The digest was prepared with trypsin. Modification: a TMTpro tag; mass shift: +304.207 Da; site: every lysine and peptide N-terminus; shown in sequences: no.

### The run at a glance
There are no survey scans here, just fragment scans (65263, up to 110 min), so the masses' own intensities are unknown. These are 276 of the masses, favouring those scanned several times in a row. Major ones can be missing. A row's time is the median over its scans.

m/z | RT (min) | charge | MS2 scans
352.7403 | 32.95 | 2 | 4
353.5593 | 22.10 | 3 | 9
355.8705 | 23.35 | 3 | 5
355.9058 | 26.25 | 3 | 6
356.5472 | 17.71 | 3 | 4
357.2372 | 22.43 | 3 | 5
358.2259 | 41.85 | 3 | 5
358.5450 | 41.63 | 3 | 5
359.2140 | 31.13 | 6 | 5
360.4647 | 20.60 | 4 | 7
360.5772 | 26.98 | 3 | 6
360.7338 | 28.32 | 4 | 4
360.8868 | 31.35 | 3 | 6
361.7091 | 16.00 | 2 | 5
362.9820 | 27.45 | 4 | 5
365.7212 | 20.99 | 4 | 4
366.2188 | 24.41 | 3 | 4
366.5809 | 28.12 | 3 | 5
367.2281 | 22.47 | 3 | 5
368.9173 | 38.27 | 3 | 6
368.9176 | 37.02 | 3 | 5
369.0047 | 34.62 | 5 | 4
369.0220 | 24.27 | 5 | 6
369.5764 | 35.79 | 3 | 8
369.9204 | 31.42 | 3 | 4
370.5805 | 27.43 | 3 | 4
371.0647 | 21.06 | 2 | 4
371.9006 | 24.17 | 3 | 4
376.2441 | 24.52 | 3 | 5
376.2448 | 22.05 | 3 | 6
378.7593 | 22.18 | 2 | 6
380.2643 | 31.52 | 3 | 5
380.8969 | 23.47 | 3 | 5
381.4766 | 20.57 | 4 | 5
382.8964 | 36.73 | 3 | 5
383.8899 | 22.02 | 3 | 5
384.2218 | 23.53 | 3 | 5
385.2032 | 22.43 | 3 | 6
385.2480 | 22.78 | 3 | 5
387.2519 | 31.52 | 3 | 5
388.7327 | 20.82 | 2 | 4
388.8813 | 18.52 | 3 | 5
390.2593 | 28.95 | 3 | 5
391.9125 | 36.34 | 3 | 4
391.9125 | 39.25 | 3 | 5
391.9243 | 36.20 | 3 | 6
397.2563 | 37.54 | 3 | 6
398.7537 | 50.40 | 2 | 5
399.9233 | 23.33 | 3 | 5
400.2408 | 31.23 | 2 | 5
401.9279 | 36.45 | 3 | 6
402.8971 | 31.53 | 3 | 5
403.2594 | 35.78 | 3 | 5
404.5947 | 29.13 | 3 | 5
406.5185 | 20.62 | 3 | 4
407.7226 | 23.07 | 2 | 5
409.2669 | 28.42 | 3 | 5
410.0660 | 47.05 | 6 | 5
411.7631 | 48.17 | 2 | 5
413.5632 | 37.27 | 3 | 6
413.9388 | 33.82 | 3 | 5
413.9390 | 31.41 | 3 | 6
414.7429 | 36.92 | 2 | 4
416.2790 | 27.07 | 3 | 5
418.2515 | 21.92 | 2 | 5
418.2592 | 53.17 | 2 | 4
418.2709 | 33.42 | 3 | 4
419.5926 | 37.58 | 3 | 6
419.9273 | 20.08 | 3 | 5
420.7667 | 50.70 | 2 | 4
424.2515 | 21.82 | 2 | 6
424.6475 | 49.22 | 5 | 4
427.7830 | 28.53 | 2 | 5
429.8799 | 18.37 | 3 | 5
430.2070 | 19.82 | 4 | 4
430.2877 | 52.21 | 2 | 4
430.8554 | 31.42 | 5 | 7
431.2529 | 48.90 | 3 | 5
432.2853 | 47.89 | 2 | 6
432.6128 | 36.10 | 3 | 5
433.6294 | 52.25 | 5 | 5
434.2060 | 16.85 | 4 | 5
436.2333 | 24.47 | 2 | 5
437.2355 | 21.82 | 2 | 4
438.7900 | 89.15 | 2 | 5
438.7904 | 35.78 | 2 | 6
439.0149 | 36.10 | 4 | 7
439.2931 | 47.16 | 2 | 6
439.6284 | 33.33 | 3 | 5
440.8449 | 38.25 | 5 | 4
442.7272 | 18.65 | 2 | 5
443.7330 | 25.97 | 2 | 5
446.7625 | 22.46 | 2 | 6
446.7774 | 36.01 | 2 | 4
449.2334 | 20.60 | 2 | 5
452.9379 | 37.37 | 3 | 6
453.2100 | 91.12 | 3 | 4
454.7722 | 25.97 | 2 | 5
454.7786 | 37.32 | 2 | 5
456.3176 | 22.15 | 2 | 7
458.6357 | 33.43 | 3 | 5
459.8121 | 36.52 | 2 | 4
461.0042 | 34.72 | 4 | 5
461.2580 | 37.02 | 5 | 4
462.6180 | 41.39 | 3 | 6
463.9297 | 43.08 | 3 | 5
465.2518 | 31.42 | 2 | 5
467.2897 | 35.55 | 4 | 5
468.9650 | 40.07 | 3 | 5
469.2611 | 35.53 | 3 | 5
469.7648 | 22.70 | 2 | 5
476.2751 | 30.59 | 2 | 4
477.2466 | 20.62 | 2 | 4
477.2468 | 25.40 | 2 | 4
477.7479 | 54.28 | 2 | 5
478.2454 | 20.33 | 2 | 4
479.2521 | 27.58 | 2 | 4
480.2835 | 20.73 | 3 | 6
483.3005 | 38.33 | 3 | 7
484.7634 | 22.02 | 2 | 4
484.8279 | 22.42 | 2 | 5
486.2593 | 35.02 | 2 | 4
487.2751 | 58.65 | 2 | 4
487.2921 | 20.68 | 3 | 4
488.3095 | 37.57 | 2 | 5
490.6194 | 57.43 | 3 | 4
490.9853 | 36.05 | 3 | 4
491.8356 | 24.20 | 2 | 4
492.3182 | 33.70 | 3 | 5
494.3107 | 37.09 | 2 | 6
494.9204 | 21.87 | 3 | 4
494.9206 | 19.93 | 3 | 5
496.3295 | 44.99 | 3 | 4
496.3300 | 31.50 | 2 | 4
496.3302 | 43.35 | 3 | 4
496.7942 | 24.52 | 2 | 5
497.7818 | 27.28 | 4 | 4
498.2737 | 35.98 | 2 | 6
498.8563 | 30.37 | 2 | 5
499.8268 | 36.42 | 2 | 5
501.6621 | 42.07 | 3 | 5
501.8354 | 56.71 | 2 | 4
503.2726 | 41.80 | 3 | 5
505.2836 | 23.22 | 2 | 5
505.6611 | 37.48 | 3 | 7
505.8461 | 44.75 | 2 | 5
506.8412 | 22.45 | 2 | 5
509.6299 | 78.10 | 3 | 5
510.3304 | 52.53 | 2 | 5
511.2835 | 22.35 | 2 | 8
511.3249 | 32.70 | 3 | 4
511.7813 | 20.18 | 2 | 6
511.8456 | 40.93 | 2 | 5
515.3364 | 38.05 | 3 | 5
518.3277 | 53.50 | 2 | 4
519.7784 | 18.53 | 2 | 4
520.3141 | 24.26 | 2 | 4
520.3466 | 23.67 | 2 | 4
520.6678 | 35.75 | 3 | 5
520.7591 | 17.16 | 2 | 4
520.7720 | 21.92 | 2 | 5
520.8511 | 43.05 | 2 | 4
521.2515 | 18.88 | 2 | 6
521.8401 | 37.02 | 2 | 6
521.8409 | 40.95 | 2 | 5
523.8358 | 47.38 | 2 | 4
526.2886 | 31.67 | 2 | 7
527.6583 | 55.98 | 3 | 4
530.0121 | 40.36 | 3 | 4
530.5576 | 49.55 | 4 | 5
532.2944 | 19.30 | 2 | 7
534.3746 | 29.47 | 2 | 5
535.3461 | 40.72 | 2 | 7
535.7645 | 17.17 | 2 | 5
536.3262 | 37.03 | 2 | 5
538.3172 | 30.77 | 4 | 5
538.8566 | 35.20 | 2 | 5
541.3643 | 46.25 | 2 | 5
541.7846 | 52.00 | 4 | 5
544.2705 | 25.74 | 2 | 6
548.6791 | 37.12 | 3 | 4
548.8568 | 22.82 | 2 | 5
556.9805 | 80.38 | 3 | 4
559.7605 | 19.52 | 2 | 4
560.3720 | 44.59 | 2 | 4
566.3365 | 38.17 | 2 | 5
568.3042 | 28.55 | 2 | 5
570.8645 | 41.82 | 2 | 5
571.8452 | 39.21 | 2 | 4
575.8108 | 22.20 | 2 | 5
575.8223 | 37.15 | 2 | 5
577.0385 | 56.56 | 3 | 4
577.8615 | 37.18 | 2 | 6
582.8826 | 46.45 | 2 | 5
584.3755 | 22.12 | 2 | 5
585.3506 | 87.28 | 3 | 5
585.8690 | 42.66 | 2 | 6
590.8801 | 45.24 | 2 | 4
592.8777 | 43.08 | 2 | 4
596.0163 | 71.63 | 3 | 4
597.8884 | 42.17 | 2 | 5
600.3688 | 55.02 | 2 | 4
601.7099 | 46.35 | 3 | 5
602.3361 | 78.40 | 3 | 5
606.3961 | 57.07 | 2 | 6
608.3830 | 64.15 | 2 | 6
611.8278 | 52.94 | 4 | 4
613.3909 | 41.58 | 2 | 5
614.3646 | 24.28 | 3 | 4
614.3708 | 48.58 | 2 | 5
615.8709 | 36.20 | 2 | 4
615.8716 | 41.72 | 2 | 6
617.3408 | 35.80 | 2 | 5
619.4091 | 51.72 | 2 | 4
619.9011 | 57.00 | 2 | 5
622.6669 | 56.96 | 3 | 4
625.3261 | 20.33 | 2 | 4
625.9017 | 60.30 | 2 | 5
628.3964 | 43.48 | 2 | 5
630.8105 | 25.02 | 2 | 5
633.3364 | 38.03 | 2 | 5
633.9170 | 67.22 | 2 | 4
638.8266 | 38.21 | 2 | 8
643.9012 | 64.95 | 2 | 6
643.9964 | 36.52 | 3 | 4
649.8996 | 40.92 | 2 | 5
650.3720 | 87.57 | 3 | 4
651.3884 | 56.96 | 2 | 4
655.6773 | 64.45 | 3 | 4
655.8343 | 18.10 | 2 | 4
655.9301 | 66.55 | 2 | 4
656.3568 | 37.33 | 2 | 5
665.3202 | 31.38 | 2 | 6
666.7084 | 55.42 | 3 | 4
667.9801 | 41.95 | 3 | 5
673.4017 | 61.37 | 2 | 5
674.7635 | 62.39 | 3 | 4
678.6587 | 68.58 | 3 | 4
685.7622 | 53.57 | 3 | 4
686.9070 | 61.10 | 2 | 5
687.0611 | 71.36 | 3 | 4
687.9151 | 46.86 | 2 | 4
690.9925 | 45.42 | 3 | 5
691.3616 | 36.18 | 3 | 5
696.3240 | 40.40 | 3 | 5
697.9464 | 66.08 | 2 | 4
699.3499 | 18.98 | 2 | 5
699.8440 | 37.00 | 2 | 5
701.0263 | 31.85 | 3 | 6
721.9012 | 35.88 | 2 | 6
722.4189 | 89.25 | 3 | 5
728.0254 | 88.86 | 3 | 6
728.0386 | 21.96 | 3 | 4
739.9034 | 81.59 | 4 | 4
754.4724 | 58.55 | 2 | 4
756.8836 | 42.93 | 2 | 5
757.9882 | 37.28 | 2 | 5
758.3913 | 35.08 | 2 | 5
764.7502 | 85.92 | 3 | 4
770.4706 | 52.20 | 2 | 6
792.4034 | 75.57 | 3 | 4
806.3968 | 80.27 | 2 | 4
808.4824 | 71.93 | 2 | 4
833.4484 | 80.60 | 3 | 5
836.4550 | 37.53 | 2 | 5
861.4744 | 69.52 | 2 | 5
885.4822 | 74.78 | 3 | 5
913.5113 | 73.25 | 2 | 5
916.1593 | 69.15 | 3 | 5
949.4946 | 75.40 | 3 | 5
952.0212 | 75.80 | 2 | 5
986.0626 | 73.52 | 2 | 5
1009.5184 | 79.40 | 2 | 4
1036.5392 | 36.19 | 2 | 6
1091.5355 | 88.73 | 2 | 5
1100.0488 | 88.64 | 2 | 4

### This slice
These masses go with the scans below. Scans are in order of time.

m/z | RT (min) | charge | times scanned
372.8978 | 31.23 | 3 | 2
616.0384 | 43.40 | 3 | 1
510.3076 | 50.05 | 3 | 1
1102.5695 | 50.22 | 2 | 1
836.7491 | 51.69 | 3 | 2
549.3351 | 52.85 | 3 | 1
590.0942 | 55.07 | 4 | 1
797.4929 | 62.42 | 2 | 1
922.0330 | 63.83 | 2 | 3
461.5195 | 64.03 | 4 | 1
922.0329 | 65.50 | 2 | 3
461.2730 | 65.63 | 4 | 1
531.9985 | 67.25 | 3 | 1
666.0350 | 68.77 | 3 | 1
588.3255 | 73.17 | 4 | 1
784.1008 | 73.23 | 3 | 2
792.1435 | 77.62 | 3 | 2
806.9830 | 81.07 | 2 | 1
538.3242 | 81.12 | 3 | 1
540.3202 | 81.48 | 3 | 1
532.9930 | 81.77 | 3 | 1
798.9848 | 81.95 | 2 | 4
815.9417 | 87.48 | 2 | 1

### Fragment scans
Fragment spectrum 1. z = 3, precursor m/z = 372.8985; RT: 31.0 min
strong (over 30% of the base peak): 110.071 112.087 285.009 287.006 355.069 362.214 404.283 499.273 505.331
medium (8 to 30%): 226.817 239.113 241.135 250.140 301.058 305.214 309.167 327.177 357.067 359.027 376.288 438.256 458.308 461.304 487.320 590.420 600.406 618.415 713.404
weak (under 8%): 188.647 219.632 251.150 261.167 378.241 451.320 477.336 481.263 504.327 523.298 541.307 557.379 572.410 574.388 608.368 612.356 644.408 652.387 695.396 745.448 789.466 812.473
Proposed sequence: VTLRGE[-18.0106]R
Estimated probability: 0.75
Fragment matches: 499.273 y4 | 250.140 y4++ | 612.356 y5 +L | 713.404 y6 +T | 404.283 b1 +V | 505.331 b2 +T | 618.415 b3 +L | 481.263 y4-H2O | 241.135 y4-H2O++ | 695.396 y6-H2O | 487.320 b2-H2O | 600.406 b3-H2O | 376.288 a1 | 477.336 a2 | 590.420 a3 | 112.087 imm. R-NH3 | 305.214 cleaved tag

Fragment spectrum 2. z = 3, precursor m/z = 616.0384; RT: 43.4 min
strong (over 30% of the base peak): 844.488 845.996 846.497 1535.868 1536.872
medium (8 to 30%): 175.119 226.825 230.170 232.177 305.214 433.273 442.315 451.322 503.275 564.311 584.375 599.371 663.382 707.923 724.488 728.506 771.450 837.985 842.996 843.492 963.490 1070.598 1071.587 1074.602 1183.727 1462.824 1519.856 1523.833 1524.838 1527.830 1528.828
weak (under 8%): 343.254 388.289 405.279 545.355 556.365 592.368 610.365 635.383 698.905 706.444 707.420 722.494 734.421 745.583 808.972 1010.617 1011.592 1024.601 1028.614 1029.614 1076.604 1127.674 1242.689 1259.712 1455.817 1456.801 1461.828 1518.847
Proposed sequence: QMVANDKK
Estimated probability: 0.99
Fragment matches: 451.322 y1 +K | 442.315 y2++ +K | 1183.727 y5 +AND | 592.368 y5++ | 707.420 y7++ +MV | 433.273 b1 +Q | 564.311 b2 +M | 663.382 b3 +V | 734.421 b4 +A | 963.490 b6 +ND | 698.905 y7-NH3++ | 405.279 a1 | 635.383 a3 | 610.365 precursor-NH3+++ | 305.214 cleaved tag | 707.923 y7++ isotope

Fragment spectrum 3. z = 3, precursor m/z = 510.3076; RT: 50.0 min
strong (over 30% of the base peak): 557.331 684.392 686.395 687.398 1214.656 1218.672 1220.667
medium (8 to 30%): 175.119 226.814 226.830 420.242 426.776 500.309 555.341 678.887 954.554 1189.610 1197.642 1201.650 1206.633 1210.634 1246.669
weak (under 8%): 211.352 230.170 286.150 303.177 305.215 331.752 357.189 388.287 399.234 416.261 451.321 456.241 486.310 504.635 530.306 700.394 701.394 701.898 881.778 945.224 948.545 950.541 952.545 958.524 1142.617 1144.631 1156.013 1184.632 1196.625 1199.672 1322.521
Proposed sequence: DKFNLQR
Estimated probability: 0.99
Fragment matches: 175.119 y1 +R | 303.177 y2 +Q | 416.261 y3 +L | 530.306 y4 +N | 555.341 y6++ +KF | 420.242 b1 +D | 426.776 b2++ +K | 500.309 b3++ +F | 557.331 b4++ +N | 286.150 y2-NH3 | 399.234 y3-NH3 | 504.635 precursor-NH3+++ | 305.215 cleaved tag

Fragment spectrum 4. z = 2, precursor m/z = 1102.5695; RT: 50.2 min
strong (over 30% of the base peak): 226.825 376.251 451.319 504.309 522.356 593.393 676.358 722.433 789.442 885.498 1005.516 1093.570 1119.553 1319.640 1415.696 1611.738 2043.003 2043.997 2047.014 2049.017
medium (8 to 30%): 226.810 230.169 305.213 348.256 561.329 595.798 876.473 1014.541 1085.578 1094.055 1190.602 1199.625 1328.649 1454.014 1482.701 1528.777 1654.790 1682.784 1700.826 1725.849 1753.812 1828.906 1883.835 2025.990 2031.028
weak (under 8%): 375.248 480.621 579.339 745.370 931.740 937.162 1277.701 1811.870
Proposed sequence: AQGDISENAEYEAAK
Estimated probability: 0.99
Fragment matches: 451.319 y1 +K | 522.356 y2 +A | 593.393 y3 +A | 722.433 y4 +E | 885.498 y5 +Y | 1014.541 y6 +E | 1085.578 y7 +A | 1199.625 y8 +N | 1415.696 y10 +SE | 1528.777 y11 +I | 1700.826 y13 +GD | 376.251 b1 +A | 504.309 b2 +Q | 561.329 b3 +G | 676.358 b4 +D | 789.442 b5 +I | 876.473 b6 +S | 1005.516 b7 +E | 1119.553 b8 +N | 1190.602 b9 +A | 1319.640 b10 +E | 1482.701 b11 +Y | 1611.738 b12 +E | 1682.784 b13 +A | 1753.812 b14 +A | 1811.870 y14-NH3 | 348.256 a1 | 1654.790 a13 | 1093.570 precursor-H2O++ | 1094.055 precursor-NH3++ | 305.213 cleaved tag

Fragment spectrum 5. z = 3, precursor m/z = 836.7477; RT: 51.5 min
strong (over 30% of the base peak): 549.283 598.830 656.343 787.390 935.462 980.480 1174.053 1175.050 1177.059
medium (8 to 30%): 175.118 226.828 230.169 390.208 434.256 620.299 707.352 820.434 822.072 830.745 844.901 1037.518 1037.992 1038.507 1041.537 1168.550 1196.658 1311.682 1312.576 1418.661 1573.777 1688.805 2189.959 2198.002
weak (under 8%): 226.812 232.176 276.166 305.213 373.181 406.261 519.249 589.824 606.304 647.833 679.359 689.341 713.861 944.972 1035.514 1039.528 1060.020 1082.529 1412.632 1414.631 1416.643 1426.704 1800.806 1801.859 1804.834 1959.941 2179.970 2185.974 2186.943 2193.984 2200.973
Proposed sequence: EDGTIDFDDGSKTENTR
Estimated probability: 0.99
Fragment matches: 175.118 y1 +R | 276.166 y2 +T | 390.208 y3 +N | 519.249 y4 +E | 620.299 y5 +T | 1196.658 y8 +GSK | 598.830 y8++ | 1311.682 y9 +D | 656.343 y9++ | 1426.704 y10 +D | 713.861 y10++ | 1573.777 y11 +F | 787.390 y11++ | 1688.805 y12 +D | 844.901 y12++ | 1959.941 y15 +GTI | 980.480 y15++ | 1037.992 y16++ +D | 434.256 b1 +E | 549.283 b2 +D | 606.304 b3 +G | 707.352 b4 +T | 820.434 b5 +I | 935.462 b6 +D | 1082.529 b7 +F | 1312.576 b9 +DD | 944.972 b12++ +GSK | 1060.020 b14++ +TE | 373.181 y3-NH3 | 589.824 y8-H2O++ | 647.833 y9-NH3++ | 689.341 b4-H2O | 406.261 a1 | 679.359 a4 | 830.745 precursor-H2O+++ | 305.213 cleaved tag

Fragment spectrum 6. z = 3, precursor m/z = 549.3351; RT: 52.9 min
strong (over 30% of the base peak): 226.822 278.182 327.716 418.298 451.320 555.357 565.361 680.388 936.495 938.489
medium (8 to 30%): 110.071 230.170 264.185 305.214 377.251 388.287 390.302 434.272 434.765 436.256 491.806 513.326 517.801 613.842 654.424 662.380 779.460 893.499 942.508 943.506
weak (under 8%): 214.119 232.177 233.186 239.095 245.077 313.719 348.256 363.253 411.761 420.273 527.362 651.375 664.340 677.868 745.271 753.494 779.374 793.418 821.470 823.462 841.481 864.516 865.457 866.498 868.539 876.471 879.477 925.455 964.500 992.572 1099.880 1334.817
Proposed sequence: IHVVNVN[+0.9840]NK
Estimated probability: 0.95
Fragment matches: 451.320 y1 +K | 565.361 y2 +N | 680.388 y3 +N[+0.9840] | 779.460 y4 +V | 893.499 y5 +N | 992.572 y6 +V | 418.298 b1 +I | 555.357 b2 +H | 278.182 b2++ | 654.424 b3 +V | 327.716 b3++ | 753.494 b4 +V | 377.251 b4++ | 434.272 b5++ +N | 662.380 y3-H2O | 876.471 y5-NH3 | 390.302 a1 | 527.362 a2 | 214.119 VN internal | 110.071 imm. H | 305.214 cleaved tag

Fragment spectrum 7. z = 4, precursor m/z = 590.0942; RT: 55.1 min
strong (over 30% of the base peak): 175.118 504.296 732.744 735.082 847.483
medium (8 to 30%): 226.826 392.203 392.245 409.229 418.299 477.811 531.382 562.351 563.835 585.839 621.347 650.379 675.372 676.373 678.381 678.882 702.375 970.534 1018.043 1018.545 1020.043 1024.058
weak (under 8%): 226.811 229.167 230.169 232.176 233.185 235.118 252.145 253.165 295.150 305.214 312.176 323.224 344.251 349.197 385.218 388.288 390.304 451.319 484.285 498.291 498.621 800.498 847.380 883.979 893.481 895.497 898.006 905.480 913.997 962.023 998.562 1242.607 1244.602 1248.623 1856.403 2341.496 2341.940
Proposed sequence: LISNDLRDGDKLPHR
Estimated probability: 0.99
Fragment matches: 175.118 y1 +R | 312.176 y2 +H | 409.229 y3 +P | 477.811 y5++ +KL | 563.835 y7++ +GD | 621.347 y8++ +D | 504.296 y10+++ +LR | 913.997 y13++ +SND | 970.534 y14++ +I | 418.299 b1 +L | 531.382 b2 +I | 847.483 b5 +SND | 702.375 b10++ | 650.379 b12+++ +KL | 295.150 y2-NH3 | 392.203 y3-NH3 | 905.480 y13-NH3++ | 962.023 y14-NH3++ | 390.304 a1 | 585.839 precursor-NH3++++ | 235.118 PH internal | 385.218 DLR internal | 305.214 cleaved tag

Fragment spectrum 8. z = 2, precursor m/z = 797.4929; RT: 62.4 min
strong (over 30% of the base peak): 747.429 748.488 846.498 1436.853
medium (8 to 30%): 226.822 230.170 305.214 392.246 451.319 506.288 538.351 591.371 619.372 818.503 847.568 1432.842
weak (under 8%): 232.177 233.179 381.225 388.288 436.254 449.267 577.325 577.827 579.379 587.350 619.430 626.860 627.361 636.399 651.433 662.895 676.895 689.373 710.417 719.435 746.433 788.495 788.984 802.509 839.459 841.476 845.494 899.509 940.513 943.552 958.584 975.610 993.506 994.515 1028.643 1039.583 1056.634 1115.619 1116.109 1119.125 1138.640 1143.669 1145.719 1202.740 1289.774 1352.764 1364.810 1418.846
Proposed sequence: SGGIQVPISK
Estimated probability: 0.99
Fragment matches: 451.319 y1 +K | 538.351 y2 +S | 651.433 y3 +I | 748.488 y4 +P | 975.610 y6 +QV | 1145.719 y8 +GI | 1202.740 y9 +G | 392.246 b1 +S | 449.267 b2 +G | 506.288 b3 +G | 619.372 b4 +I | 747.429 b5 +Q | 846.498 b6 +V | 943.552 b7 +P | 1056.634 b8 +I | 1143.669 b9 +S | 958.584 y6-NH3 | 719.435 a5 | 818.503 a6 | 1028.643 a8 | 788.495 precursor-H2O++ | 788.984 precursor-NH3++ | 305.214 cleaved tag
Probably mixed in: MGNKDVVVTEMQK/3 at m/z 797.79, with 579.379 y2 | 710.417 y3 | 839.459 y4 | 940.513 y5 | 1138.640 y7

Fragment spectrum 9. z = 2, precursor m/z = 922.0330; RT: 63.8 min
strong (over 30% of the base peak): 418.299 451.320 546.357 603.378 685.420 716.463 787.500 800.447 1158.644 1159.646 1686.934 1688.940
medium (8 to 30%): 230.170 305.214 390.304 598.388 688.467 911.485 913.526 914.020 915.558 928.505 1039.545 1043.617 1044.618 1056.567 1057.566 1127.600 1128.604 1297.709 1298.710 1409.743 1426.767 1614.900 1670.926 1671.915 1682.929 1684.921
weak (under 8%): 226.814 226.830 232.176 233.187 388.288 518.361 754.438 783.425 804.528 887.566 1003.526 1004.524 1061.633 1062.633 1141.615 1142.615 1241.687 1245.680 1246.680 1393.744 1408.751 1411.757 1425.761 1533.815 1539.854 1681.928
Proposed sequence: LQGIAQQN[+0.9840]SFK
Estimated probability: 0.99
Fragment matches: 451.320 y1 +K | 598.388 y2 +F | 685.420 y3 +S | 800.447 y4 +N[+0.9840] | 928.505 y5 +Q | 1056.567 y6 +Q | 1127.600 y7 +A | 1297.709 y9 +GI | 1425.761 y10 +Q | 418.299 b1 +L | 546.357 b2 +Q | 603.378 b3 +G | 716.463 b4 +I | 787.500 b5 +A | 915.558 b6 +Q | 1043.617 b7 +Q | 1158.644 b8 +N[+0.9840] | 1245.680 b9 +S | 783.425 y4-NH3 | 911.485 y5-NH3 | 1039.545 y6-NH3 | 1408.751 y10-NH3 | 1141.615 b8-NH3 | 390.304 a1 | 518.361 a2 | 688.467 a4 | 887.566 a6 | 913.526 precursor-NH3++ | 305.214 cleaved tag | 914.020 precursor-NH3++ isotope | 1044.618 b7 isotope | 1057.566 y6 isotope | 1128.604 y7 isotope | 1142.615 b8-NH3 isotope | 1159.646 b8 isotope | 1246.680 b9 isotope | 1409.743 y10-NH3 isotope

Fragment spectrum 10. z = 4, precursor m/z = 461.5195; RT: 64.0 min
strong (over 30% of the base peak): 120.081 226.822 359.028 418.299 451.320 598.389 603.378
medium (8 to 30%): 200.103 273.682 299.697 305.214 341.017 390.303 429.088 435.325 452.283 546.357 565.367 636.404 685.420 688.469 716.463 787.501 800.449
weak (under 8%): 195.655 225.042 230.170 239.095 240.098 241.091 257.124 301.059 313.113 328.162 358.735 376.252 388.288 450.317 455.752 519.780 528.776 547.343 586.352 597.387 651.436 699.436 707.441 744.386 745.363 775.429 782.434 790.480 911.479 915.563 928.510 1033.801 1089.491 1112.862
The same neutral mass as scan 9, at another charge and at about the same time. The peaks in common include that scan's b4, b5, b6, y1, y2, y3, y4 and y5.
Proposed sequence: LQGIAQQN[+0.9840]SFK
Estimated probability: 0.98
Fragment matches: 451.320 y1 +K | 598.389 y2 +F | 299.697 y2++ | 685.420 y3 +S | 800.449 y4 +N[+0.9840] | 928.510 y5 +Q | 418.299 b1 +L | 546.357 b2 +Q | 603.378 b3 +G | 716.463 b4 +I | 787.501 b5 +A | 915.563 b6 +Q | 782.434 y4-H2O | 911.479 y5-NH3 | 455.752 y5-H2O++ | 519.780 y6-H2O++ | 586.352 b3-NH3 | 699.436 b4-NH3 | 390.303 a1 | 688.469 a4 | 200.103 AQ internal | 257.124 QQ internal | 328.162 AQQ internal | 120.081 imm. F | 305.214 cleaved tag

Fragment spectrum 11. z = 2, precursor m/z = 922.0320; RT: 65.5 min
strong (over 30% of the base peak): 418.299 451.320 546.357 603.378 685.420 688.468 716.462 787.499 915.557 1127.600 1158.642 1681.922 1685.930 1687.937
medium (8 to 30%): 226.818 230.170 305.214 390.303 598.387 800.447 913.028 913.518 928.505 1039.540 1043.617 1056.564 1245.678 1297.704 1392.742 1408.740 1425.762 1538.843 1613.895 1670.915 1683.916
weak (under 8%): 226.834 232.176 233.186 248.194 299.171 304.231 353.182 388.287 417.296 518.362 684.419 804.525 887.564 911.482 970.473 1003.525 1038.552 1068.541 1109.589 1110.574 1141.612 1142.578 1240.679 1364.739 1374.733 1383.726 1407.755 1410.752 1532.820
The same neutral mass as scan 10, at another charge. Recurring here: scan 10's b4, b5, b6, y1, y2, y3, y4 and y5.
Proposed sequence: LQGIAQQN[+0.9840]SFK
Estimated probability: 0.99
Fragment matches: 451.320 y1 +K | 598.387 y2 +F | 685.420 y3 +S | 800.447 y4 +N[+0.9840] | 928.505 y5 +Q | 1056.564 y6 +Q | 1127.600 y7 +A | 1240.679 y8 +I | 1297.704 y9 +G | 1425.762 y10 +Q | 418.299 b1 +L | 546.357 b2 +Q | 603.378 b3 +G | 716.462 b4 +I | 787.499 b5 +A | 915.557 b6 +Q | 1043.617 b7 +Q | 1158.642 b8 +N[+0.9840] | 1245.678 b9 +S | 1392.742 b10 +F | 911.482 y5-NH3 | 1038.552 y6-H2O | 1039.540 y6-NH3 | 1109.589 y7-H2O | 1110.574 y7-NH3 | 1407.755 y10-H2O | 1408.740 y10-NH3 | 1141.612 b8-NH3 | 1374.733 b10-H2O | 390.303 a1 | 518.362 a2 | 688.468 a4 | 887.564 a6 | 1364.739 a10 | 913.028 precursor-H2O++ | 913.518 precursor-NH3++ | 299.171 QGI internal | 305.214 cleaved tag

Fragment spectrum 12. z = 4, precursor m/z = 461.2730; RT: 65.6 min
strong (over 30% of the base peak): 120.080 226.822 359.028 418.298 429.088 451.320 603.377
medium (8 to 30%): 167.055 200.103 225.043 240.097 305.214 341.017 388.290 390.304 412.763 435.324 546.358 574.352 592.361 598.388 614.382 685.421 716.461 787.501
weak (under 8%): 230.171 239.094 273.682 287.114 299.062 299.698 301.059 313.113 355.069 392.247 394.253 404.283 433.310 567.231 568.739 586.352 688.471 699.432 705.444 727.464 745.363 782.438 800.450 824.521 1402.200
Relative to scan 10, this peptide measures about 0.99 Da lighter. The peaks in common include that scan's b2, b3, b4, b5, y1, y2, y2++ and y3.
Proposed sequence: LQGIAQQNSFK
Estimated probability: 0.99
Fragment matches: 451.320 y1 +K | 598.388 y2 +F | 299.698 y2++ | 685.421 y3 +S | 418.298 b1 +L | 546.358 b2 +Q | 603.377 b3 +G | 716.461 b4 +I | 787.501 b5 +A | 433.310 y1-H2O | 782.438 y4-NH3 | 586.352 b3-NH3 | 699.432 b4-NH3 | 390.304 a1 | 688.471 a4 | 200.103 AQ internal | 120.080 imm. F | 305.214 cleaved tag

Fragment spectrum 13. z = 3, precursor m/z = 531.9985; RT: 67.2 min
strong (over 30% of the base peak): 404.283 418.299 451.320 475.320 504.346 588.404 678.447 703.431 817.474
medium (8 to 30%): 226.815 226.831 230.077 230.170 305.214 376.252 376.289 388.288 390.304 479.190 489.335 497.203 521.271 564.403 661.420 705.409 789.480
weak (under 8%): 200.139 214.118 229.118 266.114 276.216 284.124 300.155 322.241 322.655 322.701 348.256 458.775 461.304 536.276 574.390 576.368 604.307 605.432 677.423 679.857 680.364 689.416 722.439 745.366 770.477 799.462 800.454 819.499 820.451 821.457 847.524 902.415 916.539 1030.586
Proposed sequence: VALDNVNIK
Estimated probability: 0.99
Fragment matches: 451.320 y1 +K | 564.403 y2 +I | 678.447 y3 +N | 404.283 b1 +V | 475.320 b2 +A | 588.404 b3 +L | 703.431 b4 +D | 817.474 b5 +N | 916.539 b6 +V | 1030.586 b7 +N | 661.420 y3-NH3 | 799.462 b5-H2O | 800.454 b5-NH3 | 376.289 a1 | 789.480 a5 | 214.118 NV internal | 229.118 LD internal | 230.077 DN internal | 300.155 ALD internal | 305.214 cleaved tag

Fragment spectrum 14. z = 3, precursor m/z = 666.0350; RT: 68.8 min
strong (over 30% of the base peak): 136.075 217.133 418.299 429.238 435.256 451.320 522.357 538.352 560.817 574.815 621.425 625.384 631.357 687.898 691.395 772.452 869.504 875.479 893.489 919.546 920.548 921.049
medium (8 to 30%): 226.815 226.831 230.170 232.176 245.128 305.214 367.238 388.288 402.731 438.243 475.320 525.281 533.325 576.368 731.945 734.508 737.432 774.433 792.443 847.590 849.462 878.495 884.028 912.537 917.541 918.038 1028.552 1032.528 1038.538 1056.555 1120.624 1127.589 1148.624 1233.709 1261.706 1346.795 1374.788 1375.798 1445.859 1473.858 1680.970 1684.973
Proposed sequence: IGTDTTYAPFSSK
Estimated probability: 0.99
Fragment matches: 451.320 y1 +K | 538.352 y2 +S | 625.384 y3 +S | 772.452 y4 +F | 869.504 y5 +P | 435.256 y5++ | 418.299 b1 +I | 475.320 b2 +G | 576.368 b3 +T | 691.395 b4 +D | 792.443 b5 +T | 893.489 b6 +T | 1056.555 b7 +Y | 1127.589 b8 +A | 774.433 b5-H2O | 875.479 b6-H2O | 1038.538 b7-H2O | 1028.552 a7 | 136.075 imm. Y | 305.214 cleaved tag
Probably mixed in: LDRDTSGVLLVAK/3 at m/z 665.74, with 522.357 y2 | 533.325 b2 | 621.425 y3 | 734.508 y4 | 847.590 y5 | 1148.624 b8 | 1261.706 b9 | 1374.788 b10 | 1473.858 b11

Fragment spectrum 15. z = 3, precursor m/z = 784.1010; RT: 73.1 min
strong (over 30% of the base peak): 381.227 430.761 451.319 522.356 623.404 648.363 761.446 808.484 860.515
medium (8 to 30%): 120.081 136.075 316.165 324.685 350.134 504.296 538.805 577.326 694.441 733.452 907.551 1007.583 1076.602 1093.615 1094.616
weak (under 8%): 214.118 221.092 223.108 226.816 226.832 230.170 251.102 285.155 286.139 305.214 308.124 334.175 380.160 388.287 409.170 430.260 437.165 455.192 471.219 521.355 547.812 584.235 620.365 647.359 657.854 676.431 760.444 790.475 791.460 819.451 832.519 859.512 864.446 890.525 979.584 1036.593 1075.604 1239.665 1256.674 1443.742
Proposed sequence: GTNAIVFSYGEVNATAK
Estimated probability: 0.99
Fragment matches: 451.319 y1 +K | 522.356 y2 +A | 623.404 y3 +T | 694.441 y4 +A | 808.484 y5 +N | 907.551 y6 +V | 1036.593 y7 +E | 1093.615 y8 +G | 1256.674 y9 +Y | 577.326 b3 +GTN | 648.363 b4 +A | 761.446 b5 +I | 860.515 b6 +V | 1007.583 b7 +F | 1094.616 b8 +S | 1443.742 b11 +YGE | 676.431 y4-H2O | 790.475 y5-H2O | 791.460 y5-NH3 | 890.525 y6-NH3 | 1075.604 y8-H2O | 1076.602 b8-H2O | 1239.665 b9-H2O | 620.365 a4 | 733.452 a5 | 832.519 a6 | 979.584 a7 | 214.118 VN internal | 221.092 YG internal | 223.108 SY-CO internal | 251.102 SY internal | 285.155 VNA internal | 286.139 GEV internal | 308.124 SYG internal | 316.165 VFS-H2O internal | 334.175 VFS internal | 350.134 YGE internal | 437.165 SYGE internal | 455.192 FSYG internal | 120.081 imm. F | 136.075 imm. Y | 305.214 cleaved tag

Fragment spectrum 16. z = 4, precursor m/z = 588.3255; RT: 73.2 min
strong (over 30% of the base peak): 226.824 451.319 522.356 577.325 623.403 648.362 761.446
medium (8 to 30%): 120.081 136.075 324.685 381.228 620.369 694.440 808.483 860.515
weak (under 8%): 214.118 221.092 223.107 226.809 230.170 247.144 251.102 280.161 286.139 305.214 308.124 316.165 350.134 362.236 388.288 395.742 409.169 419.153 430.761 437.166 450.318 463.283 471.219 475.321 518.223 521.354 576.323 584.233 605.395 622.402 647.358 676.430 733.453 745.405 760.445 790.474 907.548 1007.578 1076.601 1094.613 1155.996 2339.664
Same neutral mass as scan 15, at another charge and at about the same time. Recurring here: that scan's b7, b8, y1, y2, y3, y4, y5 and y6.
Proposed sequence: GTNAIVFSYGEVNATAK
Estimated probability: 0.99
Fragment matches: 451.319 y1 +K | 522.356 y2 +A | 623.403 y3 +T | 694.440 y4 +A | 808.483 y5 +N | 907.548 y6 +V | 362.236 b1 +G | 463.283 b2 +T | 577.325 b3 +N | 648.362 b4 +A | 761.446 b5 +I | 860.515 b6 +V | 1007.578 b7 +F | 1094.613 b8 +S | 605.395 y3-H2O | 676.430 y4-H2O | 790.474 y5-H2O | 395.742 y5-H2O++ | 1076.601 b8-H2O | 620.369 a4 | 733.453 a5 | 214.118 VN internal | 221.092 YG internal | 223.107 SY-CO internal | 247.144 VF internal | 251.102 SY internal | 286.139 GEV internal | 308.124 SYG internal | 350.134 YGE internal | 437.166 SYGE internal | 120.081 imm. F | 136.075 imm. Y | 305.214 cleaved tag

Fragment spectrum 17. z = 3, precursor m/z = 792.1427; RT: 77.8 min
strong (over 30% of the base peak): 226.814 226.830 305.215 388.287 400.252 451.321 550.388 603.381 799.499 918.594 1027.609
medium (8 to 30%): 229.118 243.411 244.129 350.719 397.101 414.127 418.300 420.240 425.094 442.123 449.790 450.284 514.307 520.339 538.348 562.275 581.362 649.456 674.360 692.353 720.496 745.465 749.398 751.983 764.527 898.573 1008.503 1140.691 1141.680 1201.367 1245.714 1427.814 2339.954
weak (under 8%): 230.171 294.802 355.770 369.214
Proposed sequence: INAPVVEISTQPTAVVK
Estimated probability: 0.99
Fragment matches: 451.321 y1 +K | 550.388 y2 +V | 649.456 y3 +V | 720.496 y4 +A | 918.594 y6 +PT | 418.300 b1 +I | 603.381 b3 +NA | 799.499 b5 +PV | 898.573 b6 +V | 1027.609 b7 +E | 1140.691 b8 +I | 369.214 PTAV internal | 305.215 cleaved tag

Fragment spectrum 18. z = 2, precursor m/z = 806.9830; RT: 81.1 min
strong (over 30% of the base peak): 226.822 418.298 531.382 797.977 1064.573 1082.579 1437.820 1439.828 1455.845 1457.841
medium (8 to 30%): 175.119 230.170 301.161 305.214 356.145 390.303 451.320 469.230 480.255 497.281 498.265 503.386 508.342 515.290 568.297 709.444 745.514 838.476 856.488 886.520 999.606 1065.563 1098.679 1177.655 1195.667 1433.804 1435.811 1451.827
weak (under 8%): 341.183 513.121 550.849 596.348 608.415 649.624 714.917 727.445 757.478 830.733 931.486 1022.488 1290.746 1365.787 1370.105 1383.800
Proposed sequence: LIPEELVP[+15.9949]VQR
Estimated probability: 0.70
Fragment matches: 175.119 y1 +R | 515.290 y4 +P[+15.9949]VQ | 727.445 y6 +LV | 856.488 y7 +E | 1082.579 y9 +PE | 1195.667 y10 +I | 418.298 b1 +L | 531.382 b2 +I | 757.478 b4 +PE | 886.520 b5 +E | 999.606 b6 +L | 1098.679 b7 +V | 497.281 y4-H2O | 498.265 y4-NH3 | 838.476 y7-H2O | 1064.573 y9-H2O | 1065.563 y9-NH3 | 1177.655 y10-H2O | 390.303 a1 | 503.386 a2 | 797.977 precursor-H2O++ | 341.183 P[+15.9949]VQ internal | 356.145 PEE internal | 469.230 IPEE internal | 568.297 PEELV internal | 305.214 cleaved tag

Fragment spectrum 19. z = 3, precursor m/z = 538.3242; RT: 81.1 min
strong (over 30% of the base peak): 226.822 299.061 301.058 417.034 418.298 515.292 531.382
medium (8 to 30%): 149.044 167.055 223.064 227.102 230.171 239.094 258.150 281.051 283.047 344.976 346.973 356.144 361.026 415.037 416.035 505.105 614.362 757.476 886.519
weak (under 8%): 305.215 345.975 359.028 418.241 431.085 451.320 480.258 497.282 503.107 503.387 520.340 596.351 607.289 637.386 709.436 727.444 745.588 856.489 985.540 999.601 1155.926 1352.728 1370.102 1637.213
Proposed sequence: LIPEELVP[+15.9949]VQR
Estimated probability: 0.45
Fragment matches: 515.292 y4 | 258.150 y4++ | 614.362 y5 +V | 727.444 y6 +L | 856.489 y7 +E | 418.298 b1 +L | 531.382 b2 +I | 757.476 b4 +PE | 886.519 b5 +E | 999.601 b6 +L | 497.282 y4-H2O | 503.387 a2 | 356.144 PEE internal | 305.215 cleaved tag

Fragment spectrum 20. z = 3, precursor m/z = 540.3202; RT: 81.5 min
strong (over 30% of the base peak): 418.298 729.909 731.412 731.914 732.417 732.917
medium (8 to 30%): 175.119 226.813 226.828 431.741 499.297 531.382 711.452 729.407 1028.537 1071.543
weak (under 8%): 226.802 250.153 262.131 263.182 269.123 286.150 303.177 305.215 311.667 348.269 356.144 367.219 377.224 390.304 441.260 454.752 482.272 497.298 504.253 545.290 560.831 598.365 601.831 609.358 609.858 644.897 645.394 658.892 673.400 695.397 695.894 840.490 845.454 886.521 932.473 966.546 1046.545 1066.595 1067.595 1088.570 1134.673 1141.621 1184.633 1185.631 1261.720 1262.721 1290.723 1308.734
Proposed sequence: LIPEELVPVQR, carrying a sodium ion in place of a proton (+21.982 Da) at an undetermined site
Estimated probability: 0.90
Fragment matches: 175.119 y1 +R | 303.177 y2 +Q | 499.297 y4 +PV | 250.153 y4++ | 598.365 y5 +V | 711.452 y6 +L | 431.741 y7++ +E[+21.9819] | 1088.570 y9 +PE | 418.298 b1 +L | 531.382 b2 +I | 286.150 y2-NH3 | 482.272 y4-NH3 | 845.454 y7-NH3 | 1071.543 y9-NH3 | 1184.633 y10-NH3 | 390.304 a1 | 305.215 cleaved tag | 1185.631 y10-NH3 isotope

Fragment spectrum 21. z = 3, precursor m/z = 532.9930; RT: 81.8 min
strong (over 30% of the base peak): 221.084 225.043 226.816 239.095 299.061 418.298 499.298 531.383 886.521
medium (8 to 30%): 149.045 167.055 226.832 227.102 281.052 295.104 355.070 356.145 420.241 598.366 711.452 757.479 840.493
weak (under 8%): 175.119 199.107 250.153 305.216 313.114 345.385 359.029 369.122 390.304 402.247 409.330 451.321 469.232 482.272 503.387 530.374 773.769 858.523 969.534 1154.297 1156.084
Relative to scan 20, this peptide measures about 21.98 Da lighter. Recurring here: that scan's b1, b2, y1, y4, y4++, y5 and y6.
Proposed sequence: LIPEELVPVQR
Estimated probability: 0.99
Fragment matches: 175.119 y1 +R | 402.247 y3 +VQ | 499.298 y4 +P | 250.153 y4++ | 598.366 y5 +V | 711.452 y6 +L | 840.493 y7 +E | 969.534 y8 +E | 418.298 b1 +L | 531.383 b2 +I | 757.479 b4 +PE | 886.521 b5 +E | 482.272 y4-NH3 | 390.304 a1 | 503.387 a2 | 858.523 a5 | 356.145 PEE internal | 469.232 IPEE internal | 305.216 cleaved tag

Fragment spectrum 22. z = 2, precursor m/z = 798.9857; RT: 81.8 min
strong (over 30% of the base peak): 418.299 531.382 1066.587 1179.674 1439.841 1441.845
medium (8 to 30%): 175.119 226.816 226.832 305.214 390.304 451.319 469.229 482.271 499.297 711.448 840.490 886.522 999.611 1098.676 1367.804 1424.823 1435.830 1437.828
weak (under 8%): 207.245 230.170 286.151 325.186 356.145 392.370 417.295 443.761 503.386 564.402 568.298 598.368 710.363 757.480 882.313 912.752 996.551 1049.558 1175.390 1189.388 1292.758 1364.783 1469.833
Same neutral mass as scan 21, at another charge and at about the same time. Recurring here: scan 21's b2, b4, b5, y1, y4, y5, y6 and y7.
Proposed sequence: LIPEELVPVQR
Estimated probability: 0.99
Fragment matches: 175.119 y1 +R | 499.297 y4 +PVQ | 598.368 y5 +V | 711.448 y6 +L | 840.490 y7 +E | 1066.587 y9 +PE | 1179.674 y10 +I | 418.299 b1 +L | 531.382 b2 +I | 757.480 b4 +PE | 886.522 b5 +E | 999.611 b6 +L | 1098.676 b7 +V | 286.151 y2-NH3 | 482.271 y4-NH3 | 1049.558 y9-NH3 | 390.304 a1 | 503.386 a2 | 325.186 PVQ internal | 356.145 PEE internal | 469.229 IPEE internal | 568.298 PEELV internal | 305.214 cleaved tag

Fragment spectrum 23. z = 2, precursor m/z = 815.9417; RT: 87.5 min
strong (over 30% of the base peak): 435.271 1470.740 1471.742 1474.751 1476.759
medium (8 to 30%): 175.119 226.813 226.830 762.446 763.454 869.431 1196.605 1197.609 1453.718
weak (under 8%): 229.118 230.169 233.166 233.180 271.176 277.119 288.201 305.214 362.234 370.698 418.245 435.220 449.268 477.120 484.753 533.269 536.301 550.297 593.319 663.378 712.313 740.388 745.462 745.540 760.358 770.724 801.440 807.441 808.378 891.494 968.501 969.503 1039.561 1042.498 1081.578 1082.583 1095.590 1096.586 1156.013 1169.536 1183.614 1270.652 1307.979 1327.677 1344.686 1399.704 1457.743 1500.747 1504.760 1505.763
Proposed sequence: GSSGFEVLDFIR
Estimated probability: 0.99
Fragment matches: 175.119 y1 +R | 288.201 y2 +I | 435.271 y3 +F | 550.297 y4 +D | 663.378 y5 +L | 762.446 y6 +V | 891.494 y7 +E | 1095.590 y9 +GF | 362.234 b1 +G | 449.268 b2 +S | 536.301 b3 +S | 593.319 b4 +G | 740.388 b5 +F | 869.431 b6 +E | 968.501 b7 +V | 1081.578 b8 +L | 1196.605 b9 +D | 271.176 y2-NH3 | 418.245 y3-NH3 | 533.269 y4-NH3 | 305.214 cleaved tag | 969.503 b7 isotope | 1082.583 b8 isotope

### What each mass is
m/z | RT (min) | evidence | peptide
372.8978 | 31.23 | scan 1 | VTLRGE[-18.0106]R (uncertain)
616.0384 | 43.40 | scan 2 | QMVANDKK
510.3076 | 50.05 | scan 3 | DKFNLQR
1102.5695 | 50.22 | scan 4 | AQGDISENAEYEAAK
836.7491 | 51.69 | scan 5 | EDGTIDFDDGSKTENTR
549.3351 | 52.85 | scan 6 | IHVVNVN[+0.9840]NK
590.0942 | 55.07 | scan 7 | LISNDLRDGDKLPHR
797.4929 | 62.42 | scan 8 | SGGIQVPISK
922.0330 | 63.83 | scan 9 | LQGIAQQN[+0.9840]SFK
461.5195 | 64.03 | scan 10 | LQGIAQQN[+0.9840]SFK
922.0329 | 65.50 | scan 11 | LQGIAQQN[+0.9840]SFK
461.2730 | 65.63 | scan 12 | LQGIAQQNSFK
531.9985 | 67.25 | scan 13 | VALDNVNIK
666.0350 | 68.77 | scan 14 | IGTDTTYAPFSSK
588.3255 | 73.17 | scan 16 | GTNAIVFSYGEVNATAK
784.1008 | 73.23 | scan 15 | GTNAIVFSYGEVNATAK
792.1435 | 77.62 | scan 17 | INAPVVEISTQPTAVVK
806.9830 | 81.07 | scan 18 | LIPEELVP[+15.9949]VQR (uncertain)
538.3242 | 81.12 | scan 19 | LIPEELVP[+15.9949]VQR (only a guess)
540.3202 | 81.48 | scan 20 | LIPEELVPVQR with a sodium ion in place of a proton (+21.982 Da); the site is not settled
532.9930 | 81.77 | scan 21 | LIPEELVPVQR
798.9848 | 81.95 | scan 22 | LIPEELVPVQR
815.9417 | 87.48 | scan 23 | GSSGFEVLDFIR